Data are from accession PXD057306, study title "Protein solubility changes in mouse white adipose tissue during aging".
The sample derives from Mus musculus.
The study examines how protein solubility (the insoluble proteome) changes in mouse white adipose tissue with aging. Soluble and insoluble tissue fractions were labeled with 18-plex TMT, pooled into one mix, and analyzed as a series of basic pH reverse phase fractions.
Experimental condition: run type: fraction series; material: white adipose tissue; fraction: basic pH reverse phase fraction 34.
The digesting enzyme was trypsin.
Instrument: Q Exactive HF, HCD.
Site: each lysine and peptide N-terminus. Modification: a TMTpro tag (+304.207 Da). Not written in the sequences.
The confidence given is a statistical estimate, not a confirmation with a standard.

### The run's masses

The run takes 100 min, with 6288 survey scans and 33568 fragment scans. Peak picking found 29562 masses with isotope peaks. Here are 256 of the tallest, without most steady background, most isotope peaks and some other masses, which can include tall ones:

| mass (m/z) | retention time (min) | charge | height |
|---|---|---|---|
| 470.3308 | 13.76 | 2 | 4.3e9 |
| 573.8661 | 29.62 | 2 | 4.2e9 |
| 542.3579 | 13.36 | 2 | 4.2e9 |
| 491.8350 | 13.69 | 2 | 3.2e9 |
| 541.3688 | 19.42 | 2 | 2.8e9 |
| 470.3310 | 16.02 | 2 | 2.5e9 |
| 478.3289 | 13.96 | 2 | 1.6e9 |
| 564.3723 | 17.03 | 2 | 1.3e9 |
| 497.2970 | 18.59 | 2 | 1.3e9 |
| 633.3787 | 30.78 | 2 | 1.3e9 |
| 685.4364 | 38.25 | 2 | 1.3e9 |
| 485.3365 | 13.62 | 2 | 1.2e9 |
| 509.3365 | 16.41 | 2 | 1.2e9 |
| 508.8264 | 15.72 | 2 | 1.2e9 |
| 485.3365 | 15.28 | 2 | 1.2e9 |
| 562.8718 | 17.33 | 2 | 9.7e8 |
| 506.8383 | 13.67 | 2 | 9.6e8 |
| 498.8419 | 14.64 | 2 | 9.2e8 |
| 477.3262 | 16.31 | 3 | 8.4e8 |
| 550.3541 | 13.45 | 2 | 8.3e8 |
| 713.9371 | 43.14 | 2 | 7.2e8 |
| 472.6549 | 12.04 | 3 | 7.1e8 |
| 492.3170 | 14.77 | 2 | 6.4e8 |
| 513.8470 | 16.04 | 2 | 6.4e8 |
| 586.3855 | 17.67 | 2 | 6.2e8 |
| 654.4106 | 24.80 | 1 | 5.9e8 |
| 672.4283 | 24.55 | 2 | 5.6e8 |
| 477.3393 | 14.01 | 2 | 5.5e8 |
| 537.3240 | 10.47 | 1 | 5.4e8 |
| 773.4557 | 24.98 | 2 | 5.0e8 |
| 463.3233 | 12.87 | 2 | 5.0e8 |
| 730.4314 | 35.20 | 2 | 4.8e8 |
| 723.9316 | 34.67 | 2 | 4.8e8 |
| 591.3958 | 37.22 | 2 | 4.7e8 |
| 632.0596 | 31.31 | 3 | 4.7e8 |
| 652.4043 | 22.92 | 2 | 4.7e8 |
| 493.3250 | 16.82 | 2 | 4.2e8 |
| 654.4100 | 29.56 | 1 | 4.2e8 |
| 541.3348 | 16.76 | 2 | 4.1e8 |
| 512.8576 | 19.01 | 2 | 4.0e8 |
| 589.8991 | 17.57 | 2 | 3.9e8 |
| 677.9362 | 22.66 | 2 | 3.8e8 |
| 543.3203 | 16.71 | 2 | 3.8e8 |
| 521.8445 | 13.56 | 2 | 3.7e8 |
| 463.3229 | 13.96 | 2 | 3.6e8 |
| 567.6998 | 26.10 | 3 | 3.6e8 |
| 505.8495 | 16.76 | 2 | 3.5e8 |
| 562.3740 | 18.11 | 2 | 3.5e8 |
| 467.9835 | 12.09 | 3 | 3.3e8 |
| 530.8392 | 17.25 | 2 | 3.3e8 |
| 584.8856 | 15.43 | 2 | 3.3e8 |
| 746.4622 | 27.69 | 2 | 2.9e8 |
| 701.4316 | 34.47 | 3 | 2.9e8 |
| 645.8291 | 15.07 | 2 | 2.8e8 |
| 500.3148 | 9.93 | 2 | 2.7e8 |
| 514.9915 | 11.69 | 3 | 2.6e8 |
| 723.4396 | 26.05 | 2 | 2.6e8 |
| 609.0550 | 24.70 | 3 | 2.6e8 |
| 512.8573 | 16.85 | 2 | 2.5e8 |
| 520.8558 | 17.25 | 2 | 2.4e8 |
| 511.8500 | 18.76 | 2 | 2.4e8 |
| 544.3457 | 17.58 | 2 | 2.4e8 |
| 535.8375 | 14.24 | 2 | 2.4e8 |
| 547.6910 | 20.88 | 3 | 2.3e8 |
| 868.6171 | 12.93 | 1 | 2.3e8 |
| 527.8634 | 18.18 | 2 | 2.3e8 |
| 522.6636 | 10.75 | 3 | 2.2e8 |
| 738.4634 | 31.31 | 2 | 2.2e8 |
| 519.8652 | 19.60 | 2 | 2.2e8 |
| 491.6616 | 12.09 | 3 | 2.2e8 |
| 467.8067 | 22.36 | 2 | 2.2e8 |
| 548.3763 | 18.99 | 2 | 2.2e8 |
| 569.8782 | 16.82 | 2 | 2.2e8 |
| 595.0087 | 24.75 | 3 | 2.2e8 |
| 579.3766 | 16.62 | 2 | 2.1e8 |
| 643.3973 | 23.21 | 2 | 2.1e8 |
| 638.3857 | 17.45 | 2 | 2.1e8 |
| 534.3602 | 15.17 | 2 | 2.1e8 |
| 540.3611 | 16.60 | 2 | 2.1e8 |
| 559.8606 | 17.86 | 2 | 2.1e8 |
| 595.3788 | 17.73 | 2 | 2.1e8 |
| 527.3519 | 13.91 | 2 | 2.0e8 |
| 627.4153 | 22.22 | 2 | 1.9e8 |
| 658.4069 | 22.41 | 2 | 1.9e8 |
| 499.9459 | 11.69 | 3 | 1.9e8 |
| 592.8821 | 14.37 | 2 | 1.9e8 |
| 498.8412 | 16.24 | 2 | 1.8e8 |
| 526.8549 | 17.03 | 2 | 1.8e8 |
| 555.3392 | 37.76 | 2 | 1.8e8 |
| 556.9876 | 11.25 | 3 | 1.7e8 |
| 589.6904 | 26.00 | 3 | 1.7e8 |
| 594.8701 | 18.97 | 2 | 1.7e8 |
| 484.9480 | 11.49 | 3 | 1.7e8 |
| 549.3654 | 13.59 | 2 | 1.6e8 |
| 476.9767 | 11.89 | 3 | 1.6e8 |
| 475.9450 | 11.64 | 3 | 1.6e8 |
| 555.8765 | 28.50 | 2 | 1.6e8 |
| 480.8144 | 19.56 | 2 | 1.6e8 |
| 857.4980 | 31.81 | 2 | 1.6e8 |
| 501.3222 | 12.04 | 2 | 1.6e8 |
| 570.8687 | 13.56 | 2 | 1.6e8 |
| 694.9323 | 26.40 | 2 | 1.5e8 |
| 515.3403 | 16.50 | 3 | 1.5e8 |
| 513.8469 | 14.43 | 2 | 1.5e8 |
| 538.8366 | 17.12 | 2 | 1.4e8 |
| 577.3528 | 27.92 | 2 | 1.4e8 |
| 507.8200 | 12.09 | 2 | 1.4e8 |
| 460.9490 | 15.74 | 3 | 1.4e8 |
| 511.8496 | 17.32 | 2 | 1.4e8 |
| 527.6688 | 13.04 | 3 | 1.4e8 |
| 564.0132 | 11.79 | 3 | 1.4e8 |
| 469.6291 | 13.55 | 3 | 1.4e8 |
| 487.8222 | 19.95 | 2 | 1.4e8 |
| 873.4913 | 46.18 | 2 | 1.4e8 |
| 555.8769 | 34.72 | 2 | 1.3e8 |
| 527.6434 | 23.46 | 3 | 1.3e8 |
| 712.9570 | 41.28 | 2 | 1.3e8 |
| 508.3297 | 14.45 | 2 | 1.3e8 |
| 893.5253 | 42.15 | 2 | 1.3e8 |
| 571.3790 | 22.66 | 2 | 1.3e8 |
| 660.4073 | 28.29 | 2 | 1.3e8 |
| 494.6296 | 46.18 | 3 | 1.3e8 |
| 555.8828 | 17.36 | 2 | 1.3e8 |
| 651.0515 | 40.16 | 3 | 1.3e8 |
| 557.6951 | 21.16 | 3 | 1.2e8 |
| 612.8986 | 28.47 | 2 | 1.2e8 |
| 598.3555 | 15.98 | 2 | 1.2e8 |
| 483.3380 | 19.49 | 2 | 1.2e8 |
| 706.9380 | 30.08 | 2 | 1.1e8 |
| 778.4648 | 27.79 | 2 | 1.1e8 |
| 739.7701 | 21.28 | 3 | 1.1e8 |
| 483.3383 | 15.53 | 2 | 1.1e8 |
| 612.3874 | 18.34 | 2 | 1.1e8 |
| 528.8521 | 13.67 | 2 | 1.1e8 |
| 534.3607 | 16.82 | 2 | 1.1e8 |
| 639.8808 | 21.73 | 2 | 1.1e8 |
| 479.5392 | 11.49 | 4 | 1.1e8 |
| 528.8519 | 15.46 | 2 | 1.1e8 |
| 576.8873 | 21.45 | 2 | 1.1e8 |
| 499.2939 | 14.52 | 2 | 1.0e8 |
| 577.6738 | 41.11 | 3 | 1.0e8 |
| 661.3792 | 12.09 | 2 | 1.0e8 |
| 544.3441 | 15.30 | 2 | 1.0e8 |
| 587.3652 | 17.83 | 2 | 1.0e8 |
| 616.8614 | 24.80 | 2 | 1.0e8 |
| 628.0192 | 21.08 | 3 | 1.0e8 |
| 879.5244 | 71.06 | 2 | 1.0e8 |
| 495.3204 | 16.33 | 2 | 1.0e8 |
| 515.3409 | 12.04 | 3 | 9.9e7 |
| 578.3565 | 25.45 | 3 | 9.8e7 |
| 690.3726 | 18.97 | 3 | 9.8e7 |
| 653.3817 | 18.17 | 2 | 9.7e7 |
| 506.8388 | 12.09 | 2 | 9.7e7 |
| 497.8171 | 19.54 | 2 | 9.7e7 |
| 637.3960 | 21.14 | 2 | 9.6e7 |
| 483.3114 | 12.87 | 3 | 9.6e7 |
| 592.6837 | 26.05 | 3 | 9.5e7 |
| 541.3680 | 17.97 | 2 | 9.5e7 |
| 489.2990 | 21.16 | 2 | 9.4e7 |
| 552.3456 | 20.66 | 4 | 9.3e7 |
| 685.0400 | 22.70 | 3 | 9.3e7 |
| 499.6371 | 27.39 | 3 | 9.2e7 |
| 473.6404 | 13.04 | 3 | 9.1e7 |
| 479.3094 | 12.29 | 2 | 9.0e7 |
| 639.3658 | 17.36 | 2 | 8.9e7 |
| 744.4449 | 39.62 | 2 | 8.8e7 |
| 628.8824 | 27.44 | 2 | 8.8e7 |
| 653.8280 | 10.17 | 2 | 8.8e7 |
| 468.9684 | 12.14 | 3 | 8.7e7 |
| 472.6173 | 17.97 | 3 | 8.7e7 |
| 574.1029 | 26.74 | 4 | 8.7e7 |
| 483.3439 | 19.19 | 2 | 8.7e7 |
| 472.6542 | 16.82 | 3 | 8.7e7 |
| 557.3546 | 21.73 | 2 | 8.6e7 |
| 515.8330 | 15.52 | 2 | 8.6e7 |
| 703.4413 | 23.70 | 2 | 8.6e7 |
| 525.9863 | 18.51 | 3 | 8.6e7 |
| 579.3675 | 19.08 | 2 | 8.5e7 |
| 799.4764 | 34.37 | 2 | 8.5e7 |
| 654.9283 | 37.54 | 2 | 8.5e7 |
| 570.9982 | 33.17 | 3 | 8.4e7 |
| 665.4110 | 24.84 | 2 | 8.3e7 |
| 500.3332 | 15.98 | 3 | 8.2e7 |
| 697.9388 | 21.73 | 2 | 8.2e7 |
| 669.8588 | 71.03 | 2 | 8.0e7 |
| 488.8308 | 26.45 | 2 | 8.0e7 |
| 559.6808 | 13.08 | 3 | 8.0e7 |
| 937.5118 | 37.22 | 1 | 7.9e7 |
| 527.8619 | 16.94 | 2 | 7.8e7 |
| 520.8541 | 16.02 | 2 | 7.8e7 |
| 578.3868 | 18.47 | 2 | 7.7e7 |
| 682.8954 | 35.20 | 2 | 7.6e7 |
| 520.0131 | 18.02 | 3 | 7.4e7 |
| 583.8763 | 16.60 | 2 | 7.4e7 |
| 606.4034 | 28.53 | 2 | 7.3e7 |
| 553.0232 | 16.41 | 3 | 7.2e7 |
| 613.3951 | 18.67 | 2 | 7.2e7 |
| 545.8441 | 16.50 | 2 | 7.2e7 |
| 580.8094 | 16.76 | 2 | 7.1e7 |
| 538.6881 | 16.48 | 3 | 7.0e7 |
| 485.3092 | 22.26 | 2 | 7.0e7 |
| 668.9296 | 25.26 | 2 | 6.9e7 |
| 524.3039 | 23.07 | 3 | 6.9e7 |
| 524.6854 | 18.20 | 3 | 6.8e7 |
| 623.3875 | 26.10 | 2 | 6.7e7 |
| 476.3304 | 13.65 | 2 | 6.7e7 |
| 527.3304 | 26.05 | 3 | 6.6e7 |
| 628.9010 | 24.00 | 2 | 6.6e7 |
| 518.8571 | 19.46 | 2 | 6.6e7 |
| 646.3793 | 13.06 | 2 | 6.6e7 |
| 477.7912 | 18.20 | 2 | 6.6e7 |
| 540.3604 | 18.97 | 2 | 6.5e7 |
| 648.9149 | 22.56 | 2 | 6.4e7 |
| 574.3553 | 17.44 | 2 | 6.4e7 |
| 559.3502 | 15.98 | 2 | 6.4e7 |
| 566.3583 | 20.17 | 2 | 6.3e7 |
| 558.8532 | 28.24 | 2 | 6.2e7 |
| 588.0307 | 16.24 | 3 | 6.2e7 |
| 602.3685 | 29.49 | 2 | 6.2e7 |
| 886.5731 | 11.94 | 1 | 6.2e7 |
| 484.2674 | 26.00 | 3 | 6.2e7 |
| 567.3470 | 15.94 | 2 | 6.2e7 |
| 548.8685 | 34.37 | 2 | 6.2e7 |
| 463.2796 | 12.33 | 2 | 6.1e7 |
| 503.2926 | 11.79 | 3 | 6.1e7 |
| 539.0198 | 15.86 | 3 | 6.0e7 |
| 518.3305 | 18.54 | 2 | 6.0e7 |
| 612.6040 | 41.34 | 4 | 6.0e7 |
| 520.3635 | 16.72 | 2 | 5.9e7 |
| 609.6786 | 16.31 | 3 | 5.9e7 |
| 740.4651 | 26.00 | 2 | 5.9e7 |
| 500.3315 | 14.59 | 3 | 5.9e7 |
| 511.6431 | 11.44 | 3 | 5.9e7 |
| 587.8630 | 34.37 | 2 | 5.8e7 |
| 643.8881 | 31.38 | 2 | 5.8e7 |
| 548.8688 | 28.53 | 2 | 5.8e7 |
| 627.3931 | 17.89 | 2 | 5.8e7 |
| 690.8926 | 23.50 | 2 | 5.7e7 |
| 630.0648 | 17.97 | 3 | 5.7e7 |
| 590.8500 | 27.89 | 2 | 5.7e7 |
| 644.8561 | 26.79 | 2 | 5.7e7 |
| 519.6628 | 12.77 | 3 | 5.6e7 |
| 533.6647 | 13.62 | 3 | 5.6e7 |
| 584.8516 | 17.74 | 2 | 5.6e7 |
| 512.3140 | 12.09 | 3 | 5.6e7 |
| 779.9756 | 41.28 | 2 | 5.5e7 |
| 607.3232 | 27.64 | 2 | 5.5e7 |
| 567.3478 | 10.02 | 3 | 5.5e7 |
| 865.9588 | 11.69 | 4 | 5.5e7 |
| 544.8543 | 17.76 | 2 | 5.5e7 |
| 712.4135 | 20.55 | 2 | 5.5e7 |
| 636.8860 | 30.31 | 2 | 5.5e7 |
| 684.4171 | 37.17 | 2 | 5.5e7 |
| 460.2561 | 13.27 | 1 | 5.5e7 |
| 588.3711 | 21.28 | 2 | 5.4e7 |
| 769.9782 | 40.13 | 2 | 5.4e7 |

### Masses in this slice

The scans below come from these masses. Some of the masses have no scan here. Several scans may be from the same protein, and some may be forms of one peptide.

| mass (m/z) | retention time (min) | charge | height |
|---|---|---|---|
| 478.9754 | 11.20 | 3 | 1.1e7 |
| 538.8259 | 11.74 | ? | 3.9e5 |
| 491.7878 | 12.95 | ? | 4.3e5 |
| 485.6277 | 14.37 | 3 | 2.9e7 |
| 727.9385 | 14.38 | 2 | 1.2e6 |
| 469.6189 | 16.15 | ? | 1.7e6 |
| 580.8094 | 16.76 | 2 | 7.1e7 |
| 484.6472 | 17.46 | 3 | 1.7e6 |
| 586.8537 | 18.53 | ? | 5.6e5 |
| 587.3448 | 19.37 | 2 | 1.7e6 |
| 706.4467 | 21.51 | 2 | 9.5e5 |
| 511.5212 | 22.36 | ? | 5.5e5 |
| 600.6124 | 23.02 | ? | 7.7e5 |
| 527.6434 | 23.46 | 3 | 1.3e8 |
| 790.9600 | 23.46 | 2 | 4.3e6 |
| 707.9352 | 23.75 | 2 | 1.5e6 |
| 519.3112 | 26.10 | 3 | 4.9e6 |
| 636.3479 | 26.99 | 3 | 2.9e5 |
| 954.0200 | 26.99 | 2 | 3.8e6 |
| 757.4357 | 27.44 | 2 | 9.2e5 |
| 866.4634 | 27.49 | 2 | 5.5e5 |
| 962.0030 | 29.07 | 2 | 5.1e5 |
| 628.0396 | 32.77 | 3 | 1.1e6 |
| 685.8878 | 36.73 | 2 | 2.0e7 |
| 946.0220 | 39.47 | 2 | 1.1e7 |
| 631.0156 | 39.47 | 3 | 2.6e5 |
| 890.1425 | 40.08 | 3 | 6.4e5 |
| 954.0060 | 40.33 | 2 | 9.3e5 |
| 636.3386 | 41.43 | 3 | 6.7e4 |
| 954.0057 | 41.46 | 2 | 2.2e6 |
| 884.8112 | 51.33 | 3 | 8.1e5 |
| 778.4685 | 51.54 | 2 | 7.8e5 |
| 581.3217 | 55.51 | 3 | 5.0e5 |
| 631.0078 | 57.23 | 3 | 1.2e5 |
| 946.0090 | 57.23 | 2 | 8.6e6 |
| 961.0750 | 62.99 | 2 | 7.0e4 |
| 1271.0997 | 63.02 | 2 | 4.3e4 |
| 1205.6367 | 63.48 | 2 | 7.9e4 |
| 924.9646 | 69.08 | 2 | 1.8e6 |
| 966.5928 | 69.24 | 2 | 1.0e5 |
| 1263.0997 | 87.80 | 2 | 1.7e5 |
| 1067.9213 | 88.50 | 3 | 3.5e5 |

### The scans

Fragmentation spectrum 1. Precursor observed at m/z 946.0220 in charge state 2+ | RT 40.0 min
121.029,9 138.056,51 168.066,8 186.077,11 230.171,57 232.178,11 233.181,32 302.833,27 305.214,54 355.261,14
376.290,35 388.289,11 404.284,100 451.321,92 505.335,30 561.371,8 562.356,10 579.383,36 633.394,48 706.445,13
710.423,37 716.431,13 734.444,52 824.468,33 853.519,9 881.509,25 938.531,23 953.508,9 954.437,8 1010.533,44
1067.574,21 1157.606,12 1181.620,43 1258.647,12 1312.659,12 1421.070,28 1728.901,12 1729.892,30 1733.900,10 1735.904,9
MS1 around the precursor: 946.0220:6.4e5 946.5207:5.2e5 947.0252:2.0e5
Top hit: VTQTFGENMQK
Confidence: 0.99
Assignments: b1 (404.284); y1 (451.321); intact tag (305.214); b4 (734.444); b3 (633.394); y6 (1010.533); b8 (1181.620); y3 (710.423); y2 (579.383); a1 (376.290); y4 (824.468); b2 (505.335); b5 (881.509); b6 (938.531); b7 (1067.574); a4 (706.445); b4-18 (716.431); b9 (1312.659); y8 (1258.647); y7 (1157.606); y2-17 (562.356); y5 (953.508); a5 (853.519); y2-18 (561.371)

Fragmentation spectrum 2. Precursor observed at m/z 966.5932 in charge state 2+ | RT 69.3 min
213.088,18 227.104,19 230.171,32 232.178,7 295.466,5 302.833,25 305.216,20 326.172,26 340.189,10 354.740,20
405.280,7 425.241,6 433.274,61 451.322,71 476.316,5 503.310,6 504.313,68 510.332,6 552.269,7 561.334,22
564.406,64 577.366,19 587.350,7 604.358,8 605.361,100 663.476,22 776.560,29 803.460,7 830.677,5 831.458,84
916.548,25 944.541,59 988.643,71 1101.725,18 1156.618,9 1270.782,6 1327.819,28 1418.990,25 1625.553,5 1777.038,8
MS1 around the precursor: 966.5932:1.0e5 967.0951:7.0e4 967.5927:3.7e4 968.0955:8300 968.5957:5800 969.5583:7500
Top hit: QATPEIPDIVLK
Confidence: 0.99
Assignments: b3 (605.361); b5 (831.458); y1 (451.322); y6 (988.643); b2 (504.313); y2 (564.406); b1 (433.274); b6 (944.541); y4 (776.560); y9 (1327.819); int(IPD) (326.172); a6 (916.548); y3 (663.476); intact tag (305.216); int(PE) (227.104); a3 (577.366); int(PD) (213.088); y7 (1101.725); int(PEI) (340.189); b8 (1156.618); int(PEIPD) (552.269); b3-18 (587.350); a5 (803.460); a1 (405.280); int(PDIV) (425.241); a2 (476.316)

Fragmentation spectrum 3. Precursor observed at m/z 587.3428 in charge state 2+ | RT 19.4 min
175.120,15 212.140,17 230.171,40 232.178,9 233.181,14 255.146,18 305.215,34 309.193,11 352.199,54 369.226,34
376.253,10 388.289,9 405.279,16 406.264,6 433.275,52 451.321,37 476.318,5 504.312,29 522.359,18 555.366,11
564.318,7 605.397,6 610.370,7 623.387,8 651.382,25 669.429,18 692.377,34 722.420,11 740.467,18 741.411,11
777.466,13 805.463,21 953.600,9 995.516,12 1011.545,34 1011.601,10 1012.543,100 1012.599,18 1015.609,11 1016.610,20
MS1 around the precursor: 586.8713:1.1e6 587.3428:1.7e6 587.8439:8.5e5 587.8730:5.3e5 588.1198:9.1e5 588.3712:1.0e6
Top hit: QMAGLPPR
Confidence: 0.99
Assignments: y3-17 (352.199); b1 (433.275); b4 (692.377); intact tag (305.215); y3 (369.226); b5 (805.463); y2-17 (255.146); a1 (405.279); y1 (175.120); a5 (777.466); y7 (741.411); y6 (610.370); b2 (564.318)

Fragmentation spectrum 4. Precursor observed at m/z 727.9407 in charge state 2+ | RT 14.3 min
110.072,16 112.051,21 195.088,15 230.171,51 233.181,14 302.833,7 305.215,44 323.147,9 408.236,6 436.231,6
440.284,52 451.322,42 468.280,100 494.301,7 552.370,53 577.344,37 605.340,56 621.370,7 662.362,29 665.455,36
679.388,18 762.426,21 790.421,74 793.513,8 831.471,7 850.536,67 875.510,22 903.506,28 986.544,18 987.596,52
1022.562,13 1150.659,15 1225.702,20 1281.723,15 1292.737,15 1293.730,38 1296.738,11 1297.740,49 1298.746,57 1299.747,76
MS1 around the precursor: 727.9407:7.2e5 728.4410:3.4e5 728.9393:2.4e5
Top hit: YHGQLTK
Confidence: 0.99
Assignments: b1 (468.280); b4 (790.421); y5 (850.536); b2 (605.340); y2 (552.370); a1 (440.284); y6 (987.596); intact tag (305.215); y1 (451.322); a2 (577.344); y3 (665.455); b3 (662.362); b5 (903.506); a5 (875.510); a4 (762.426); b6-18 (986.544); immonium H (110.072); int(HG) (195.088); int(HGQ) (323.147); y4 (793.513); y6^2+ (494.301); int(HGQL) (436.231)

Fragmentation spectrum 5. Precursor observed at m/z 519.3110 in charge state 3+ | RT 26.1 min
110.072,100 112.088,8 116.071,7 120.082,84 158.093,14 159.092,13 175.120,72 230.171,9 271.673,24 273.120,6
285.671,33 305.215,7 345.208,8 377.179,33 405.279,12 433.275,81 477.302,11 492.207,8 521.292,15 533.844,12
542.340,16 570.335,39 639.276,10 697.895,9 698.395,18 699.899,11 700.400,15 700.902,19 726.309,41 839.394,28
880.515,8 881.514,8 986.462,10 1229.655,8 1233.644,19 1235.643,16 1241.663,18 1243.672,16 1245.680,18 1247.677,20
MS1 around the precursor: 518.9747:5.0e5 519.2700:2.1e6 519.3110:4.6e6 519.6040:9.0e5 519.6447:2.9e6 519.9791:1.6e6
Top hit: TDKLWER
Confidence: 0.95
Assignments: y1 (175.120); b2 (521.292); y1-17 (158.093); immonium W (159.092); b4^2+ (533.844); b3^2+ (477.302); immonium R-17 (112.088); intact tag (305.215)
Probably co-isolated: QHFISFDSDR (3+, m/z 519.27): y3 (377.179); y4 (492.207); b2 (570.335); y5 (639.276); y6 (726.309); y7 (839.394); y8 (986.462)

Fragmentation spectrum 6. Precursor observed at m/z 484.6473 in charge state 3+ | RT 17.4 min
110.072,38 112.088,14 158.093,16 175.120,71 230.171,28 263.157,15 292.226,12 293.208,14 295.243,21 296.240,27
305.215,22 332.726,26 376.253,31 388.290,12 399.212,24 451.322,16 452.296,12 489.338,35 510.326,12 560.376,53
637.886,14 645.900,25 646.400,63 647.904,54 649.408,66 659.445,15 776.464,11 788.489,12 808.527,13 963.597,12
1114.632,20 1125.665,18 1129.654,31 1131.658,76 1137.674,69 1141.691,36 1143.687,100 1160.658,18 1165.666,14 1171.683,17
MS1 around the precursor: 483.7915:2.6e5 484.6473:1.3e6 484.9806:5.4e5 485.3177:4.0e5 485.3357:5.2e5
Top hit: ALAVEGKR
Confidence: 0.99
Assignments: y1 (175.120); b3 (560.376); b2 (489.338); b1 (376.253); y3^2+ (332.726); intact tag (305.215); y1-17 (158.093); b4 (659.445); immonium R-17 (112.088); b5 (788.489); y6 (963.597); y4-17 (776.464)

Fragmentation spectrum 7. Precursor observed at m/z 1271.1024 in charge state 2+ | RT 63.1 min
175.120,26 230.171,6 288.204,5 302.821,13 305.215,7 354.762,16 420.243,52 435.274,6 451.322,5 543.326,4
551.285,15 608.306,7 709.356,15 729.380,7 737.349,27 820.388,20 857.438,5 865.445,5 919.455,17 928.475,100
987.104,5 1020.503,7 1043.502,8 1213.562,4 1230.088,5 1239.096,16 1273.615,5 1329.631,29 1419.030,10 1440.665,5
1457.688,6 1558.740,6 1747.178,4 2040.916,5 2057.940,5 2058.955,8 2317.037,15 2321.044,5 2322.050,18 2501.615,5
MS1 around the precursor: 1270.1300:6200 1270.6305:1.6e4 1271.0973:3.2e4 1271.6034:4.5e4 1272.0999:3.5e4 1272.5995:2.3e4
Top hit: DMGEM[Oxidation]VTQGQTDAQYMFLR
Confidence: 0.99
Assignments: y7 (928.475); b1 (420.243); y11 (1329.631); b4 (737.349); y1 (175.120); b5-64 (820.388); b6-64 (919.455); precursor-64^2+ (1239.096); a4 (709.356); b2 (551.285); y8 (1043.502); y18-64 iso1 (2058.955); y5 (729.380); b3 (608.306); intact tag (305.215); b7-64 (1020.503); y13 (1558.740); y12 (1457.688); y3 (435.274); y2 (288.204); y6 (857.438); y18-64 (2057.940); y12-17 (1440.665)

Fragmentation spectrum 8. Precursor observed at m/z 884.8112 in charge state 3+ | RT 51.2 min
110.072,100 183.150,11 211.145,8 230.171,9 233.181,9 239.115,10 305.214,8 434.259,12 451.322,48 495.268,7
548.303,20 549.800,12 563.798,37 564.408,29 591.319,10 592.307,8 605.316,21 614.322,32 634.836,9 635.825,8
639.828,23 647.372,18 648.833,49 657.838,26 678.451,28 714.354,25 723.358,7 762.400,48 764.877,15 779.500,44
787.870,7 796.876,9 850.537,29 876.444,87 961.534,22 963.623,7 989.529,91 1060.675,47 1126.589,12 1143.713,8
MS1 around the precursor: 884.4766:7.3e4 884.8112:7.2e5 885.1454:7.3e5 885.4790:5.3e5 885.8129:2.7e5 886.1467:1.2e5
Top hit: ENVDNLHTSMM[Oxidation]PLATNLK
Confidence: 0.85
Competing matches: ENVDNLHTSM[Oxidation]MPLATNLK, probability 0.15
The peaks do not settle the modification site.
Assignments (top candidate): immonium H (110.072); b6 (989.529); b5 (876.444); b9-18^2+ (648.833); b4 (762.400); y1 (451.322); y7 (1060.675); y4 (779.500); b7^2+ (563.798); b8^2+ (614.322); y5 (850.537); y2 (564.408); y3 (678.451); b9^2+ (657.838); b10-18^2+ (714.354); a6 (961.534); b8-18^2+ (605.316); b2 (548.303); b3 (647.372); b1 (434.259); b7 (1126.589); int(PL-28) (183.150); int(HT) (239.115); b11^2+ (796.876); y8-64 (1143.713); intact tag (305.214); int(PL) (211.145); y6 (963.623); b11-18^2+ (787.870); b10^2+ (723.358)

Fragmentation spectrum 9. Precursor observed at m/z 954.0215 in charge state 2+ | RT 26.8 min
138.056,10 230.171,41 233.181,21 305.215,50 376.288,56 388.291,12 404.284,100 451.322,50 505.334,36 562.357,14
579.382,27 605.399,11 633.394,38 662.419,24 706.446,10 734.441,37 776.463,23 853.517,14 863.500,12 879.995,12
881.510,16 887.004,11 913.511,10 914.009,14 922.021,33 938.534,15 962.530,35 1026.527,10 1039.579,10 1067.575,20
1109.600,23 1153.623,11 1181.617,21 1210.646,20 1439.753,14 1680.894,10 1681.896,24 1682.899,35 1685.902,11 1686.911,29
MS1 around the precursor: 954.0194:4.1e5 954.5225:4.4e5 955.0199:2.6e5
Compared with scan 1, this peptide measures about 16.00 Da heavier. The peaks in common include scan 1's b3, b4, b5, b6, b7, b8, y1 and y2. Shifted by that mass: scan 1's y6 to 1026.527.
Top hit: VTQTFGENM[Oxidation]QK
Confidence: 0.99
Assignments: b1 (404.284); a1 (376.288); intact tag (305.215); y1 (451.322); b3 (633.394); b4 (734.441); b2 (505.334); y6-64 (962.530); precursor-64^2+ (922.021); y2 (579.382); y3-64 (662.419); y4-64 (776.463); y7-64 (1109.600); b8 (1181.617); y8-64 (1210.646); b7 (1067.575); b5 (881.510); b6 (938.534); y10-64 (1439.753); a5 (853.517); y2-17 (562.357); b5-18 (863.500); a3 (605.399); a8 (1153.623); y6 (1026.527); a7 (1039.579); a4 (706.446)

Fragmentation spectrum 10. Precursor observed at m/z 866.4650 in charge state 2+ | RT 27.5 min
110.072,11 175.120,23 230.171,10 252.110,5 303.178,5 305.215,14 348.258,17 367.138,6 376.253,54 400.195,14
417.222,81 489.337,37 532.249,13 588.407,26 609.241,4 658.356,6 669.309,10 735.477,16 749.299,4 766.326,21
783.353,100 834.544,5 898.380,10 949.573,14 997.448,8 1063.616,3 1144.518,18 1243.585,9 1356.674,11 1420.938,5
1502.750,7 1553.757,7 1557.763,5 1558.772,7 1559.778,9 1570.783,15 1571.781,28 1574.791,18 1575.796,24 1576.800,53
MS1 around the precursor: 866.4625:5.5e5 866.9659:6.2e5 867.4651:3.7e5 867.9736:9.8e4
Top hit: ALVFVDNHDNQR
Confidence: 0.99
Assignments: y6 (783.353); y3 (417.222); b1 (376.253); b2 (489.337); b3 (588.407); y1 (175.120); y6-17 (766.326); y9 (1144.518); a1 (348.258); b4 (735.477); b6 (949.573); y3-17 (400.195); intact tag (305.215); y4 (532.249); y11 (1356.674); immonium H (110.072); y5 (669.309); y7 (898.380); y10 (1243.585); y8 (997.448); int(DNH) (367.138); b9^2+ (658.356); y2 (303.178); int(NH) (252.110); b5 (834.544); b7 (1063.616)

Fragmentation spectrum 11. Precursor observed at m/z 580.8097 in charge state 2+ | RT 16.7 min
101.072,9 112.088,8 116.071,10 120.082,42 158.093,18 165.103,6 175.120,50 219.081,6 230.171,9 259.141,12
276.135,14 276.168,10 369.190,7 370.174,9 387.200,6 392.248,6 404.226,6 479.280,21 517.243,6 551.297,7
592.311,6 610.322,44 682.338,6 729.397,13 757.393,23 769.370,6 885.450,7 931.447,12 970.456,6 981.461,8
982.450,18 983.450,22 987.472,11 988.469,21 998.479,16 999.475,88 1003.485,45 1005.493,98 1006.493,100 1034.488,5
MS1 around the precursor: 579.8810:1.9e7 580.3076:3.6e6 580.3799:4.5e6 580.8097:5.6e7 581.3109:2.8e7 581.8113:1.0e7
Top hit: SSMFQTR
Confidence: 0.99
Assignments: y1 (175.120); b3 (610.322); immonium F (120.082); b4 (757.393); b2 (479.280); y1-17 (158.093); a4 (729.397); y2-17 (259.141); y2 (276.168); immonium Q (101.072); immonium R-17 (112.088); y4 (551.297); b5 (885.450); y3-17 (387.200); b3-18 (592.311); y3 (404.226); y5 (682.338); y6 (769.370); b1 (392.248)

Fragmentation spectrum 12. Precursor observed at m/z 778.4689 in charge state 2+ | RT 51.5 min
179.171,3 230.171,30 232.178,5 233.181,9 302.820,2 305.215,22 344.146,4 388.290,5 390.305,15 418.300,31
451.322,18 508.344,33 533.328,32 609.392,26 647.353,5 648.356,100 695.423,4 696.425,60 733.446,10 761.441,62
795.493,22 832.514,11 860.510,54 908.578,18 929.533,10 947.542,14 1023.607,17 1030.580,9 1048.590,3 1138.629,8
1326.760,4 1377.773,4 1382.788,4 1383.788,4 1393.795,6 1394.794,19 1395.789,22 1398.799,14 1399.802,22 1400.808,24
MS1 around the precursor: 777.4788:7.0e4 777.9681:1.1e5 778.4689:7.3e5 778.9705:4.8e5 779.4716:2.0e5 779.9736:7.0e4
Top hit: LDDLVSTGK
Confidence: 0.99
Assignments: b3 (648.356); b4 (761.441); y4 (696.425); b5 (860.510); y2 (508.344); b2 (533.328); b1 (418.300); y3 (609.392); intact tag (305.215); y5 (795.493); y6 (908.578); y1 (451.322); y7 (1023.607); a1 (390.305); b6 (947.542); a5 (832.514); b6-18 (929.533); a4 (733.446); b7-18 (1030.580); y8 (1138.629); int(DDL) (344.146); b7 (1048.590)

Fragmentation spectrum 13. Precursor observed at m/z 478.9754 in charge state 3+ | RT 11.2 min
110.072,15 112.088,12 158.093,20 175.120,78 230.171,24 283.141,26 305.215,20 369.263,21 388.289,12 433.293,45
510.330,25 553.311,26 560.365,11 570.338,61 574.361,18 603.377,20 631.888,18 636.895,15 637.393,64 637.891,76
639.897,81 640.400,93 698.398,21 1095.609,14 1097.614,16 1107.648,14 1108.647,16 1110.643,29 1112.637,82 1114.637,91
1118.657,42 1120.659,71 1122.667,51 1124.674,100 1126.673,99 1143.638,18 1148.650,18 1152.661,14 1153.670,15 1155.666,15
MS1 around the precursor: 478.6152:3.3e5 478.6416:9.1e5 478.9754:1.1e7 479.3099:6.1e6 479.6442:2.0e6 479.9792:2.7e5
Top hit: KQPGQLR
Confidence: 0.98
Assignments: y1 (175.120); y5 (570.338); b2^2+ (433.293); y5-17 (553.311); int(QPG) (283.141); b4^2+ (510.330); b1^2+ (369.263); y6 (698.398); intact tag (305.215); y1-17 (158.093); b5^2+ (574.361); immonium R-17 (112.088)

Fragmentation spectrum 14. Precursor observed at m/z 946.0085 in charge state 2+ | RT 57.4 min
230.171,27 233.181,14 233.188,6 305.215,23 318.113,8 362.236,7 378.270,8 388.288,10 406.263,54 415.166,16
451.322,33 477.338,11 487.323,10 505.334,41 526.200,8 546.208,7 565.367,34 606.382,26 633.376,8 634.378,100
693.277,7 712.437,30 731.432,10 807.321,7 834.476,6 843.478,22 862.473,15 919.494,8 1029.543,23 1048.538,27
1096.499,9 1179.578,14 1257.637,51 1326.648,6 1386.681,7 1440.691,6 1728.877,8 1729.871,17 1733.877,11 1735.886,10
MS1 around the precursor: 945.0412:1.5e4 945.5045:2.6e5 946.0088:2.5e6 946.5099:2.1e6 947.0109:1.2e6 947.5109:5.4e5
Top hit: TVEPMGEMFNK
Confidence: 0.99
Assignments: b3 (634.378); b1 (406.263); y8 (1257.637); b2 (505.334); y2 (565.367); y1 (451.322); y3 (712.437); b7 (1048.538); a3 (606.382); y6 (1029.543); intact tag (305.215); y4 (843.478); int(EPMG) (415.166); b5 (862.473); b8 (1179.578); a2 (477.338); b2-18 (487.323); b4 (731.432); b6 (919.494); a1 (378.270); int(MGE) (318.113); int(PMGEMF) (693.277); int(PMGEM) (546.208); y9 (1386.681); b10 (1440.691); a5 (834.476); b9 (1326.648)

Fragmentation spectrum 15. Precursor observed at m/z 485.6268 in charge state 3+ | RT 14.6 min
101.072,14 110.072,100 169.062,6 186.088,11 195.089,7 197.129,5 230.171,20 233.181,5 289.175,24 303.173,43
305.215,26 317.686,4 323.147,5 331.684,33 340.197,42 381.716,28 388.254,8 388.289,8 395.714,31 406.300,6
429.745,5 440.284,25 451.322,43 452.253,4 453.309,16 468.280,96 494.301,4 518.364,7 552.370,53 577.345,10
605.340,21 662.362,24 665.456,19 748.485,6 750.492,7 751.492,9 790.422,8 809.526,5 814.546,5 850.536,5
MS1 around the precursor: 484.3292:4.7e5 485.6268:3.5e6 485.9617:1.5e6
Same neutral mass as scan 4, at another charge and at about the same time. Shared peaks include scan 4's b2, b3, b4, y1, y2, y3, y5 and y6^2+.
Top hit: YHGQLTK
Confidence: 0.99
Assignments: immonium H (110.072); b1 (468.280); y2 (552.370); y1 (451.322); b2^2+ (303.173); b3^2+ (331.684); b4^2+ (395.714); intact tag (305.215); a1 (440.284); b3 (662.362); b2 (605.340); y3 (665.456); immonium Q (101.072); int(GQ) (186.088); a2 (577.345); b4 (790.422); y4-18^2+ (388.254); int(HG) (195.089); int(HGQ) (323.147); y5 (850.536); b5^2+ (452.253); y6^2+ (494.301)

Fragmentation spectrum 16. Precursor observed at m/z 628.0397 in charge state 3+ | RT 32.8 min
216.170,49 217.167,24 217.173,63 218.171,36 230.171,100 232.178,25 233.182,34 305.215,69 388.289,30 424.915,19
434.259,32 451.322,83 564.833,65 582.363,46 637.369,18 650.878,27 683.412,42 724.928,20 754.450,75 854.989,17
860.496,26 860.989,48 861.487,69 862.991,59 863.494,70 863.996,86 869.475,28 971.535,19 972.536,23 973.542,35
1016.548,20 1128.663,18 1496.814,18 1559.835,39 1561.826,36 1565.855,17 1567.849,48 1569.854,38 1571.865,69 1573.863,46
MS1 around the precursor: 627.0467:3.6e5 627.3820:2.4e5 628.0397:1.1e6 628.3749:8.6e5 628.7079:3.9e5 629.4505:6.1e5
Top hit: EKFDATMK
Confidence: 0.99
Assignments: y1 (451.322); y4 (754.450); intact tag (305.215); b4^2+ (564.833); y2 (582.363); y3 (683.412); b1 (434.259); y5 (869.475); b6^2+ (650.878); y6 (1016.548); y7^2+ (724.928); b4 (1128.663)

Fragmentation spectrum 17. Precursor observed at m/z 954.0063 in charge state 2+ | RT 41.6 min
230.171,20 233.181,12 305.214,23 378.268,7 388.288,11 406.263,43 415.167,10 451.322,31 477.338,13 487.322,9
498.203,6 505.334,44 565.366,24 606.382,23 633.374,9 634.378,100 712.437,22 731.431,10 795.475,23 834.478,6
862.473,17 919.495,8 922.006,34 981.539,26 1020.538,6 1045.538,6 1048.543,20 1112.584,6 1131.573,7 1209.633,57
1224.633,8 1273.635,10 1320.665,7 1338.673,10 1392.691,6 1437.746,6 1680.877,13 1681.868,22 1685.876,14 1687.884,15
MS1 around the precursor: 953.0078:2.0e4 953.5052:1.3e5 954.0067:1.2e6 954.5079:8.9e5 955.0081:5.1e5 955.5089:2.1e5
Compared with scan 14, this peptide measures about 16.00 Da heavier. The peaks in common include that scan's b3, b4, b5, b6, b7, y1, y2 and y3. Shifted by that mass: that scan's y6 to 1045.538, y8 to 1273.635.
Top hit: TVEPMGEM[Oxidation]FNK
Confidence: 0.99
Assignments: b3 (634.378); y8-64 (1209.633); b2 (505.334); b1 (406.263); precursor-64^2+ (922.006); y1 (451.322); y6-64 (981.539); y2 (565.366); a3 (606.382); y4-64 (795.475); intact tag (305.214); y3 (712.437); b7 (1048.543); b5 (862.473); a2 (477.338); y8 (1273.635); b4 (731.431); y9-64 (1338.673); int(EPMG) (415.167); b2-18 (487.322); b6 (919.495); b8-64 (1131.573); a1 (378.268); a7 (1020.538); y10-64 (1437.746); a5 (834.478); b10-64 (1392.691); y6 (1045.538); y7-64 (1112.584)

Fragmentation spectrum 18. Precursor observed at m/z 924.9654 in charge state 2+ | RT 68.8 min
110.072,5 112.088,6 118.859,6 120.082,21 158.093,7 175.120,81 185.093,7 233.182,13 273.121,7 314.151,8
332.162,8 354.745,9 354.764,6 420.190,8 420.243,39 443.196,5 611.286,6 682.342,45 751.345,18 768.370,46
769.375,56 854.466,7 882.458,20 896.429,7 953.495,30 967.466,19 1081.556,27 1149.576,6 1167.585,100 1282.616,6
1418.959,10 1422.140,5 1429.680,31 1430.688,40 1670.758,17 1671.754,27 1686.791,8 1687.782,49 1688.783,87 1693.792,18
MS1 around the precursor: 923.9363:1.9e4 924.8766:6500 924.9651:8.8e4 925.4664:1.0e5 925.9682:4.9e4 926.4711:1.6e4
Top hit: DFDSLAQPSFFDR
Confidence: 0.99
Assignments: y10 (1167.585); y1 (175.120); b4 (769.375); y6 (768.370); b3 (682.342); y12 iso1 (1430.688); b1 (420.243); y12 (1429.680); b6 (953.495); b7 (1081.556); immonium F (120.082); b5 (882.458); y8 (967.466); y6-17 (751.345); int(PSF) (332.162); y3-17 (420.190); int(PSF-18) (314.151); y7 (896.429); y2-17 (273.121); a5 (854.466); int(PS) (185.093); y1-17 (158.093); y11 (1282.616); immonium R-17 (112.088); y10-18 (1149.576)

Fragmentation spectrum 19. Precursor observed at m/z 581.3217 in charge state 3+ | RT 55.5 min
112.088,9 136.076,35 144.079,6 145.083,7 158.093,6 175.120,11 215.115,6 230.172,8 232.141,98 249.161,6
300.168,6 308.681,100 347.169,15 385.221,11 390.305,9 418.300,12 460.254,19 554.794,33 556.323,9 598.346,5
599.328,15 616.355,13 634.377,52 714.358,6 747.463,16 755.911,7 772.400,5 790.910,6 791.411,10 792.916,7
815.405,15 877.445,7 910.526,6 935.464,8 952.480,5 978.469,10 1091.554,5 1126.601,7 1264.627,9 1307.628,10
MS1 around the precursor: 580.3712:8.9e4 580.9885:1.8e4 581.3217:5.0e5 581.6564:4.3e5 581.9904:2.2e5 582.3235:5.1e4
Top hit: ITDLYTDLRDGR
Confidence: 0.99
Assignments: y5^2+ (308.681); y2 (232.141); b3 (634.377); immonium Y (136.076); y9^2+ (554.794); b4 (747.463); y7-17 (815.405); y5-17 (599.328); y3 (347.169); y5 (616.355); b1 (418.300); int(DLR) (385.221); y1 (175.120); y8-17 (978.469); y11-17 (1307.628); immonium R-17 (112.088); a1 (390.305); b7 (1126.601); b10^2+ (755.911); y2-17 (215.115); y5-17^2+ (300.168); y1-17 (158.093); y6-17 (714.358); b5 (910.526); y5-18 (598.346); y9-17 (1091.554)

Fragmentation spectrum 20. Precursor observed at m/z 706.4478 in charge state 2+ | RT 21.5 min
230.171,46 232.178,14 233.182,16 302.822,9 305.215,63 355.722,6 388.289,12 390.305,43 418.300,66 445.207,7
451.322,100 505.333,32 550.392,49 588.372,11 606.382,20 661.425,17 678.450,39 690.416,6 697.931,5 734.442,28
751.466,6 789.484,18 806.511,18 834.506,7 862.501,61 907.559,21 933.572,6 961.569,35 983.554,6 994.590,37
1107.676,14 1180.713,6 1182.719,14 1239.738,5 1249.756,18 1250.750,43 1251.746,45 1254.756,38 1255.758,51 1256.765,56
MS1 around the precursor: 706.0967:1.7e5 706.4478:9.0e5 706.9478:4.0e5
Top hit: ISTQQVK
Confidence: 0.99
Assignments: y1 (451.322); b1 (418.300); intact tag (305.215); b5 (862.501); y2 (550.392); a1 (390.305); y3 (678.450); y6 (994.590); b6 (961.569); b2 (505.333); b4 (734.442); y5 (907.559); b3 (606.382); y4 (806.511); y4-17 (789.484); y3-17 (661.425); b3-18 (588.372); a5 (834.506); int(STQQ) (445.207); a6 (933.572); precursor-17^2+ (697.931)

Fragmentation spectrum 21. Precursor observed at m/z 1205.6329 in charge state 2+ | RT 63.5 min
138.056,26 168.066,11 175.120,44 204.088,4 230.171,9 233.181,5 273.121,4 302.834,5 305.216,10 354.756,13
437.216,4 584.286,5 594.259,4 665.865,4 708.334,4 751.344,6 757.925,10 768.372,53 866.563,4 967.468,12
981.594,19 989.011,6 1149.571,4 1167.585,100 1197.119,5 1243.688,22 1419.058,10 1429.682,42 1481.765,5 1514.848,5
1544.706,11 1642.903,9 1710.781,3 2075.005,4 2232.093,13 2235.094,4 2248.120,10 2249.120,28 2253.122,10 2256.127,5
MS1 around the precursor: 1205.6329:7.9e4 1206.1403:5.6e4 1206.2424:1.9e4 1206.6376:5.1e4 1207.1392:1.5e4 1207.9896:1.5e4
Against scan 18, the neutral mass is about 561.33 Da heavier. Recurring here: that scan's y1, y6, y8, y10 and y12. Shifted by that mass: scan 18's b1 to 981.594 (b3 here), b3 to 1243.688 (b5 here), b6 to 1514.848 (b8 here), b7 to 1642.903 (b9 here).
Top hit: EKDFDSLAQPSFFDR
Confidence: 0.99
Assignments: y10 (1167.585); y6 (768.372); y1 (175.120); y12 (1429.682); b5 (1243.688); b3 (981.594); y8 (967.468); y13 (1544.706); intact tag (305.216); b8^2+ (757.925); b9 (1642.903); y14^2+ (989.011); y6-17 (751.344); precursor-17^2+ (1197.119); b8 (1514.848); y4 (584.286); y10-18 (1149.571); y2-17 (273.121); y3 (437.216); b2 (866.563); int(PSFFD) (594.259)

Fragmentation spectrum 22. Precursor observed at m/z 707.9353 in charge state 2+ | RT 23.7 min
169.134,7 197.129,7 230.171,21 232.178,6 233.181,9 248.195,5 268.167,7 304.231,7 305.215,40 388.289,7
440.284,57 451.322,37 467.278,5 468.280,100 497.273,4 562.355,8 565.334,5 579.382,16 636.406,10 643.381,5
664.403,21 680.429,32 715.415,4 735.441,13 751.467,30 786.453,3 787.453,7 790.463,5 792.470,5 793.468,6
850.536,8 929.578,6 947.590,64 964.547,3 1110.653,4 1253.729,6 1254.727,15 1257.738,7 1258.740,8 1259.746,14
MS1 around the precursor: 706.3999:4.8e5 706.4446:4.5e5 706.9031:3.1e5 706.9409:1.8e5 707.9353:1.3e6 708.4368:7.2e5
Top hit: YPVATQK
Confidence: 0.99
Assignments: b1 (468.280); y6 (947.590); a1 (440.284); intact tag (305.215); y1 (451.322); y3 (680.429); y4 (751.467); b3 (664.403); y2 (579.382); b4 (735.441); a3 (636.406); y5 (850.536); y2-17 (562.355); int(PV) (197.129); int(PVA) (268.167); int(PV-28) (169.134); y6-18 (929.578); b2 (565.334); int(PVATQ) (497.273); b6 (964.547)

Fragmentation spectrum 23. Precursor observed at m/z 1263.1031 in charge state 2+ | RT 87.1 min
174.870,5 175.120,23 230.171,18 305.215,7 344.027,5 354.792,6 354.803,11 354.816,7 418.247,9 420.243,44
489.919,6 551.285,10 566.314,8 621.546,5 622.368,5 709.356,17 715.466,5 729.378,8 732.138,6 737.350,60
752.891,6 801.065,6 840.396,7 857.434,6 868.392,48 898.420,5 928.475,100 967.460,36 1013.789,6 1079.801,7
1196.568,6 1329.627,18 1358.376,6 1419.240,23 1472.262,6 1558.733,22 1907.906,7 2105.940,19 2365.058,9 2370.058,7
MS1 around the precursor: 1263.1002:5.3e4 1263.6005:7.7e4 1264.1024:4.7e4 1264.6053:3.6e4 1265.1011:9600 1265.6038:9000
Against scan 7, this peptide measures about 16.00 Da lighter. Shared peaks include that scan's b2, b4, y1, y5, y6, y7, y11 and y13.
Top hit: DMGEMVTQGQTDAQYMFLR
Confidence: 0.99
Assignments: y7 (928.475); b4 (737.350); b5 (868.392); b1 (420.243); b6 (967.460); y1 (175.120); y13 (1558.733); y18 (2105.940); y11 (1329.627); a4 (709.356); b2 (551.285); y3-17 (418.247); y4 (566.314); y5 (729.378); a5 (840.396); intact tag (305.215); b8 (1196.568); y6 (857.434)

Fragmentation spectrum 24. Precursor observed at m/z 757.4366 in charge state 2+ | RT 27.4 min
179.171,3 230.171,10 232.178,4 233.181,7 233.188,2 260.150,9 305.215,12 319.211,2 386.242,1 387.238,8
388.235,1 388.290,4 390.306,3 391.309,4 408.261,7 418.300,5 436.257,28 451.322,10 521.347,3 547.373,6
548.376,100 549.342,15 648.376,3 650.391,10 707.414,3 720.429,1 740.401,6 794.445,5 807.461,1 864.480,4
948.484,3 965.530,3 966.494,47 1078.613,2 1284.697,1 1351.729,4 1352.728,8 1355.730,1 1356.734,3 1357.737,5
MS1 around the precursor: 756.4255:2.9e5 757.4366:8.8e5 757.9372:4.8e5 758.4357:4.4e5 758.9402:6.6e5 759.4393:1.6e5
Top hit: MLTGSGDPK
Confidence: 0.99
Assignments: y2 (548.376); b7 (966.494); b1 (436.257); b2 (549.342); intact tag (305.215); b3 (650.391); y1 (451.322); a1 (408.261); b5 (794.445); y6 (864.480); y7 (965.530); a2 (521.347); b4 (707.414); b7-18 (948.484); y8 (1078.613); y5 (807.461); y4 (720.429)

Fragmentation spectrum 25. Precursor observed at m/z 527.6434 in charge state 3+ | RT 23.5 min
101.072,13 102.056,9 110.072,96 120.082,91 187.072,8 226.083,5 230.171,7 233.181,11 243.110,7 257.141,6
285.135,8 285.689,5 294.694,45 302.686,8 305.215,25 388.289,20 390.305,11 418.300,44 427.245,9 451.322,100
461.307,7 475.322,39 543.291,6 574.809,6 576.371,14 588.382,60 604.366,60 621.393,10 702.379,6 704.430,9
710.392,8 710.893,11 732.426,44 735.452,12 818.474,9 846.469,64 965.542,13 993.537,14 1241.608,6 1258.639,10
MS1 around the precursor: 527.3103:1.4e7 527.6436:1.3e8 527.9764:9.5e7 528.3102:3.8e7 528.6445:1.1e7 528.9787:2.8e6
Top hit: LGEQNFHK
Confidence: 0.99
Assignments: y1 (451.322); immonium H (110.072); immonium F (120.082); b5 (846.469); b3 (604.366); y2 (588.382); y2^2+ (294.694); b4 (732.426); b1 (418.300); b2 (475.322); intact tag (305.215); b6 (993.537); a3 (576.371); a6 (965.542); immonium Q (101.072); y3 (735.452); a1 (390.305); a5 (818.474); a4 (704.430); immonium E (102.056); int(GE) (187.072); int(FH) (285.135); int(QN) (243.110); int(FH-28) (257.141)

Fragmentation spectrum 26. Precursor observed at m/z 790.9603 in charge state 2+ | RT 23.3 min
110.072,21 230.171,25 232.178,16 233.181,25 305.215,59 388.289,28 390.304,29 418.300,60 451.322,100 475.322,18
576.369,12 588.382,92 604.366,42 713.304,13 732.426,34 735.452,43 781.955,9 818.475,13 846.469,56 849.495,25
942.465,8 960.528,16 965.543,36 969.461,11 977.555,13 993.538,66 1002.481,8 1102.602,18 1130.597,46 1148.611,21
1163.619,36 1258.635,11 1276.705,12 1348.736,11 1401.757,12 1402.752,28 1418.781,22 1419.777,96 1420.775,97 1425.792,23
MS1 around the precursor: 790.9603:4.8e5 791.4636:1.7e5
Same neutral mass as scan 25, in a different charge state and at about the same time. The peaks in common include that scan's b2, b3, b4, b5, b6, y1, y2 and y3.
Top hit: LGEQNFHK
Confidence: 0.99
Assignments: y1 (451.322); y2 (588.382); b6 (993.538); b1 (418.300); intact tag (305.215); b5 (846.469); b7 (1130.597); y3 (735.452); b3 (604.366); a6 (965.543); y7 (1163.619); b4 (732.426); a1 (390.304); y4 (849.495); immonium H (110.072); b2 (475.322); a7 (1102.602); y5-17 (960.528); y5 (977.555); a5 (818.475); a3 (576.369); precursor-18^2+ (781.955)

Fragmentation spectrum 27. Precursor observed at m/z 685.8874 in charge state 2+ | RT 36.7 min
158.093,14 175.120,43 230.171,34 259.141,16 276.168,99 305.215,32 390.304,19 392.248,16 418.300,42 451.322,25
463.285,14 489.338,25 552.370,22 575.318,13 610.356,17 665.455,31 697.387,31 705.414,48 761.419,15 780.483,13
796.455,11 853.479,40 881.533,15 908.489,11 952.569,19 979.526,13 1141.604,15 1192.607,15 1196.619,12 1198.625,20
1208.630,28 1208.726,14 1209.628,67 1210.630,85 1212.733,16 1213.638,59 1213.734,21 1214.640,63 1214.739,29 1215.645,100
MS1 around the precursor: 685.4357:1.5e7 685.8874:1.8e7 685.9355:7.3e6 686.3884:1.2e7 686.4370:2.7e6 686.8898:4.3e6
Top hit: SAFSVGLETR
Confidence: 0.99
Assignments: y2 (276.168); y1 (175.120); b6 (853.479); intact tag (305.215); b4 (697.387); b3 (610.356); b1 (392.248); y2-17 (259.141); y7 (761.419); b2 (463.285); y1-17 (158.093); y9 (979.526); y5 (575.318); b5 (796.455); y8 (908.489)
Probably co-isolated: LATDLTK (2+, m/z 685.44): y1 (451.322); b2 (489.338); y2 (552.370); y3 (665.455); b4 (705.414); y4 (780.483); y5 (881.533); y6 (952.569)

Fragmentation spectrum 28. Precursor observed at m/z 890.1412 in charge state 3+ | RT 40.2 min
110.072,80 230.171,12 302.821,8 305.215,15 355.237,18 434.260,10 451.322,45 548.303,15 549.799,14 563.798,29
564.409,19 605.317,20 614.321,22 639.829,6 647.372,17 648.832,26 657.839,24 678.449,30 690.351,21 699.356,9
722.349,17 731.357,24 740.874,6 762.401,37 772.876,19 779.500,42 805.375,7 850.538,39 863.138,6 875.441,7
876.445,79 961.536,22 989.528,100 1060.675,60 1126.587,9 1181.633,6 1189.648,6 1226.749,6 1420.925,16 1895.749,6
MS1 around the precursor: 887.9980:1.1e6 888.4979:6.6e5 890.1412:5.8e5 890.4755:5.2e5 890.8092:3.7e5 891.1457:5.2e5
Against scan 8, this peptide measures about 15.99 Da heavier. The peaks in common include that scan's b8^2+, b9^2+, y1, y2, y3, y4, y5 and y7. Shifted by that mass, divided by the ion's charge: that scan's b10^2+ to 731.357.
Top hit: ENVDNLHTSM[Oxidation]M[Oxidation]PLATNLK
Confidence: 0.99
Assignments: b6 (989.528); immonium H (110.072); b5 (876.445); y7 (1060.675); y1 (451.322); y4 (779.500); y5 (850.538); b4 (762.401); y3 (678.449); b7^2+ (563.798); b9-18^2+ (648.832); b10^2+ (731.357); b9^2+ (657.839); a6 (961.536); b8^2+ (614.321); b8-18^2+ (605.317); y2 (564.409); b3 (647.372); b10-18^2+ (722.349); intact tag (305.215); b2 (548.303); b1 (434.260); b7 (1126.587)

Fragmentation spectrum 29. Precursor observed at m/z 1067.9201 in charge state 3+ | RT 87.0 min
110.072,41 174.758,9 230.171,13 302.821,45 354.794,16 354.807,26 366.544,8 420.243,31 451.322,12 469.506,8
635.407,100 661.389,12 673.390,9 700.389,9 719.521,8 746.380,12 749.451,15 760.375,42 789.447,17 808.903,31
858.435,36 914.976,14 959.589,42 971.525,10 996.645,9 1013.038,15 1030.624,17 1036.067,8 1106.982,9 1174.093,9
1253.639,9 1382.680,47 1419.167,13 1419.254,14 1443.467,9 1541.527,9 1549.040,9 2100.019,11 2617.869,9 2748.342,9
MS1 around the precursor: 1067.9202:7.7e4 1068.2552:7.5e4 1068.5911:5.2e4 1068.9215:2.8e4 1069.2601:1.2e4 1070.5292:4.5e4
Top hit: DQLQTFSEEHPVLLTEAPLNPSK
Confidence: 0.99
Assignments: y3 (635.407); b9 (1382.680); b10^2+ (760.375); y6 (959.589); immonium H (110.072); b12^2+ (858.435); b11^2+ (808.903); b1 (420.243); y7 (1030.624); b4 (789.447); y4 (749.451); b15-18^2+ (1013.038); b13^2+ (914.976); b3 (661.389); y1 (451.322); b14^2+ (971.525); b8 (1253.639)

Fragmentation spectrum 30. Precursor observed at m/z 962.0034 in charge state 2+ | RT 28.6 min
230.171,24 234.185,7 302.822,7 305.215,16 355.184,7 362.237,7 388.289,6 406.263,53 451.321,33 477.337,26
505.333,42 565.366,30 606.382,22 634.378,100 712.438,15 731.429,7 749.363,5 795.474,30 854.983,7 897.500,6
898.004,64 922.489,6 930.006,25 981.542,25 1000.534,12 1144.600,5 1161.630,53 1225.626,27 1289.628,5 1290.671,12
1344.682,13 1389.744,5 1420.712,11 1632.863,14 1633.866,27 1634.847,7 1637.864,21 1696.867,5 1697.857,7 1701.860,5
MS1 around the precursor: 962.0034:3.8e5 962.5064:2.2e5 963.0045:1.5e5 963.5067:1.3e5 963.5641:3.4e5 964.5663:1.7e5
Compared with scan 17, this peptide measures about 15.99 Da heavier. The peaks in common include that scan's b1, b2, b3, b4, y1, y2 and y3. Moved by the same mass: scan 17's y8 to 1289.628.
Top hit: TVEPM[Oxidation]GEM[Oxidation]FNK
Confidence: 0.99
Assignments: b3 (634.378); b1 (406.263); b2 (505.333); y1 (451.321); y4-64 (795.474); y2 (565.366); y8-64 (1225.626); a2 (477.337); y6-64 (981.542); precursor-64^2+ (930.006); a3 (606.382); intact tag (305.215); y3 (712.438); b7-64 (1000.534); b4 (731.429); y8 (1289.628)

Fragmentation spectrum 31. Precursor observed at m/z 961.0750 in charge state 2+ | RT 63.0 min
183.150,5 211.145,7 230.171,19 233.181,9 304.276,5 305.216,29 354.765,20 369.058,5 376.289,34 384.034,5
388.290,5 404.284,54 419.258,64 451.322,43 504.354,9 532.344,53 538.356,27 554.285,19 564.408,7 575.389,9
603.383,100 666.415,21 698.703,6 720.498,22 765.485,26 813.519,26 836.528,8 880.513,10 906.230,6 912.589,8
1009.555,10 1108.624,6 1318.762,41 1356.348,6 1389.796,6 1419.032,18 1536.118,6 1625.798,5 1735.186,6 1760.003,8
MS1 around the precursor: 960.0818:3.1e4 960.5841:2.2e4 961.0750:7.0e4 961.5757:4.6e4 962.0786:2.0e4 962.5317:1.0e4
Top hit: NLAPLVEDVQSK
Confidence: 0.99
Assignments: b3 (603.383); b1 (419.258); b2 (532.344); y1 (451.322); y9 (1318.762); intact tag (305.216); y2 (538.356); b5 (813.519); y4 (765.485); y3 (666.415); int(PLVED) (554.285); y5 (880.513); y6 (1009.555); a2 (504.354); a3 (575.389); b6 (912.589); int(PL) (211.145); y7 (1108.624); y10 (1389.796); int(PL-28) (183.150)

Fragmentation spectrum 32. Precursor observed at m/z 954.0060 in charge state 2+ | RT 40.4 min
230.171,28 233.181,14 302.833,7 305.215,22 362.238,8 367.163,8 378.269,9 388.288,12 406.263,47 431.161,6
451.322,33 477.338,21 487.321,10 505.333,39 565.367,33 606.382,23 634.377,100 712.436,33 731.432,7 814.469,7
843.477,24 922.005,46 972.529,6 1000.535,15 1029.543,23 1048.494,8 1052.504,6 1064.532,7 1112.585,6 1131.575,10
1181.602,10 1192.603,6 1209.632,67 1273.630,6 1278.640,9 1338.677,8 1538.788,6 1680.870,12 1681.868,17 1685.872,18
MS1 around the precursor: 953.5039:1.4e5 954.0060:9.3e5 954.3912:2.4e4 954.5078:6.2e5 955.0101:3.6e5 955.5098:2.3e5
Same precursor as scan 17. A modification may sit on another residue here, which would move the fragments between the two sites. Shared peaks include scan 17's b1, b2, b3, b4, y1, y2, y3 and y8.
Top hit: TVEPM[Oxidation]GEMFNK
Confidence: 0.99
Assignments: b3 (634.377); y8-64 (1209.632); b1 (406.263); precursor-64^2+ (922.005); b2 (505.333); y2 (565.367); y3 (712.436); y1 (451.322); y4 (843.477); a3 (606.382); y6 (1029.543); intact tag (305.215); a2 (477.338); b7-64 (1000.535); b2-18 (487.321); b8-64 (1131.575); b9-64 (1278.640); a1 (378.269); y9-64 (1338.677); b4 (731.432); b7 (1064.532); b5-64 (814.469); int(EPM[Oxidation]G) (431.161); y5 (972.529); y8 (1273.630); y7-64 (1112.585)

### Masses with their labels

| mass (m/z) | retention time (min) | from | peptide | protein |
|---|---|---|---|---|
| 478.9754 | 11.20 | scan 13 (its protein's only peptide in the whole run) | KQPGQLR | Lzic (rests on one peptide) |
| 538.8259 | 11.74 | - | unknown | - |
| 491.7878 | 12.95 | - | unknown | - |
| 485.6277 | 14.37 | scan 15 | YHGQLTK | Cpt2 |
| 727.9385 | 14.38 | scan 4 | YHGQLTK | Cpt2 |
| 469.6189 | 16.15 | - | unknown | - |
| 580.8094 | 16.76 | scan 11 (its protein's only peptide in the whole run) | SSMFQTR | Cd36 (rests on one peptide) |
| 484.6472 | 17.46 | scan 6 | ALAVEGKR | Sptbn1 |
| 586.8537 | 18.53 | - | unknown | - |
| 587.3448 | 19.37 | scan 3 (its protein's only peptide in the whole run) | QMAGLPPR | Mfap5 (rests on one peptide) |
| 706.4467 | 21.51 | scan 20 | ISTQQVK | Gstk1 |
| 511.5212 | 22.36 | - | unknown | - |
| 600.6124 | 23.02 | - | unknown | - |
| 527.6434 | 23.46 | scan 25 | LGEQNFHK | Col6a2 |
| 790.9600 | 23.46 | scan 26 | LGEQNFHK | Col6a2 |
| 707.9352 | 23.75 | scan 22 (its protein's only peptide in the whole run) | YPVATQK | Map1a (rests on one peptide) |
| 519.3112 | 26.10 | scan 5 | TDKLWER | Ddx1 |
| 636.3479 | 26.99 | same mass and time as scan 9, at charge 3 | VTQTFGENM[Oxidation]QK | Apoa4 |
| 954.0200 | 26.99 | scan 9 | VTQTFGENM[Oxidation]QK | Apoa4 |
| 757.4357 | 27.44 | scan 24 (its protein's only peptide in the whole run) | MLTGSGDPK | Uqcrh (rests on one peptide) |
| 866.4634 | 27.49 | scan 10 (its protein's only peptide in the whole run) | ALVFVDNHDNQR | Amy2a5 (or a close relative) (rests on one peptide) |
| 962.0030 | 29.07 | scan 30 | TVEPM[Oxidation]GEM[Oxidation]FNK | Apoa4 |
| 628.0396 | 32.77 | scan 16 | EKFDATMK | Cpt2 |
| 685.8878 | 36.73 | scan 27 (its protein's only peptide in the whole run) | SAFSVGLETR | Adipoq (rests on one peptide) |
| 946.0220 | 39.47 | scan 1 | VTQTFGENMQK | Apoa4 |
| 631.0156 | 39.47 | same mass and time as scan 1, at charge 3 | VTQTFGENMQK | Apoa4 |
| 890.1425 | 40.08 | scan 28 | ENVDNLHTSM[Oxidation]M[Oxidation]PLATNLK | Apoa4 |
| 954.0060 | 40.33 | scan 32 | TVEPM[Oxidation]GEMFNK | Apoa4 |
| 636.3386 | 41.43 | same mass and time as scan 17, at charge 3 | TVEPMGEM[Oxidation]FNK | Apoa4 |
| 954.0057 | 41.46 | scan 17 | TVEPMGEM[Oxidation]FNK | Apoa4 |
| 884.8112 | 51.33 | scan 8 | ENVDNLHTSMM[Oxidation]PLATNLK (site uncertain) | Apoa4 |
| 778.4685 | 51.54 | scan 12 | LDDLVSTGK | Ddx1 |
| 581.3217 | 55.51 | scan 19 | ITDLYTDLRDGR | Sptbn1 |
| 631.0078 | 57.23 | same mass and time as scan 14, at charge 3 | TVEPMGEMFNK | Apoa4 |
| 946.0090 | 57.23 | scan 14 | TVEPMGEMFNK | Apoa4 |
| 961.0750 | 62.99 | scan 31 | NLAPLVEDVQSK | Apoa4 |
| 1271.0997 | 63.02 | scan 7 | DMGEM[Oxidation]VTQGQTDAQYMFLR | Sptbn1 |
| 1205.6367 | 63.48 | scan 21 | EKDFDSLAQPSFFDR | Col6a2 |
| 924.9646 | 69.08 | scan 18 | DFDSLAQPSFFDR | Col6a2 |
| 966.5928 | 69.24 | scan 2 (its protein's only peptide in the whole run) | QATPEIPDIVLK | Mia3 (rests on one peptide) |
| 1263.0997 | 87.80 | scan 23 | DMGEMVTQGQTDAQYMFLR | Sptbn1 |
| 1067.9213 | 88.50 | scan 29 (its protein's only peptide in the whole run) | DQLQTFSEEHPVLLTEAPLNPSK | Actr1b (rests on one peptide) |

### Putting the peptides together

- Scans 1, 8, 9, 14, 17, 28, 30, 31 and 32: 4 peptides of Apolipoprotein A-IV (Apoa4, P06728). These scans cover residues 120-130, 170-187, 266-277 and 306-316 of its 395 residues.
- Scans 4, 15 and 16: 2 peptides of Carnitine O-palmitoyltransferase 2, mitochondrial (Cpt2, P52825). These scans cover residues 432-439 and 538-544 of its 658 residues.
- Scans 5 and 12: 2 peptides of ATP-dependent RNA helicase DDX1 (Ddx1, Q91VR5). These scans cover residues 350-358 and 452-458 of its 740 residues.
- Scans 6, 7, 19 and 23: 3 peptides of Spectrin beta chain, non-erythrocytic 1 (Sptbn1, Q62261). These scans cover residues 75-86, 282-289 and 1123-1141 of its 2363 residues.
- Scans 18, 21, 25 and 26: 3 peptides of Collagen alpha-2(VI) chain (Col6a2, Q02788). These scans cover residues 859-866 and 1014-1028 of its 1034 residues.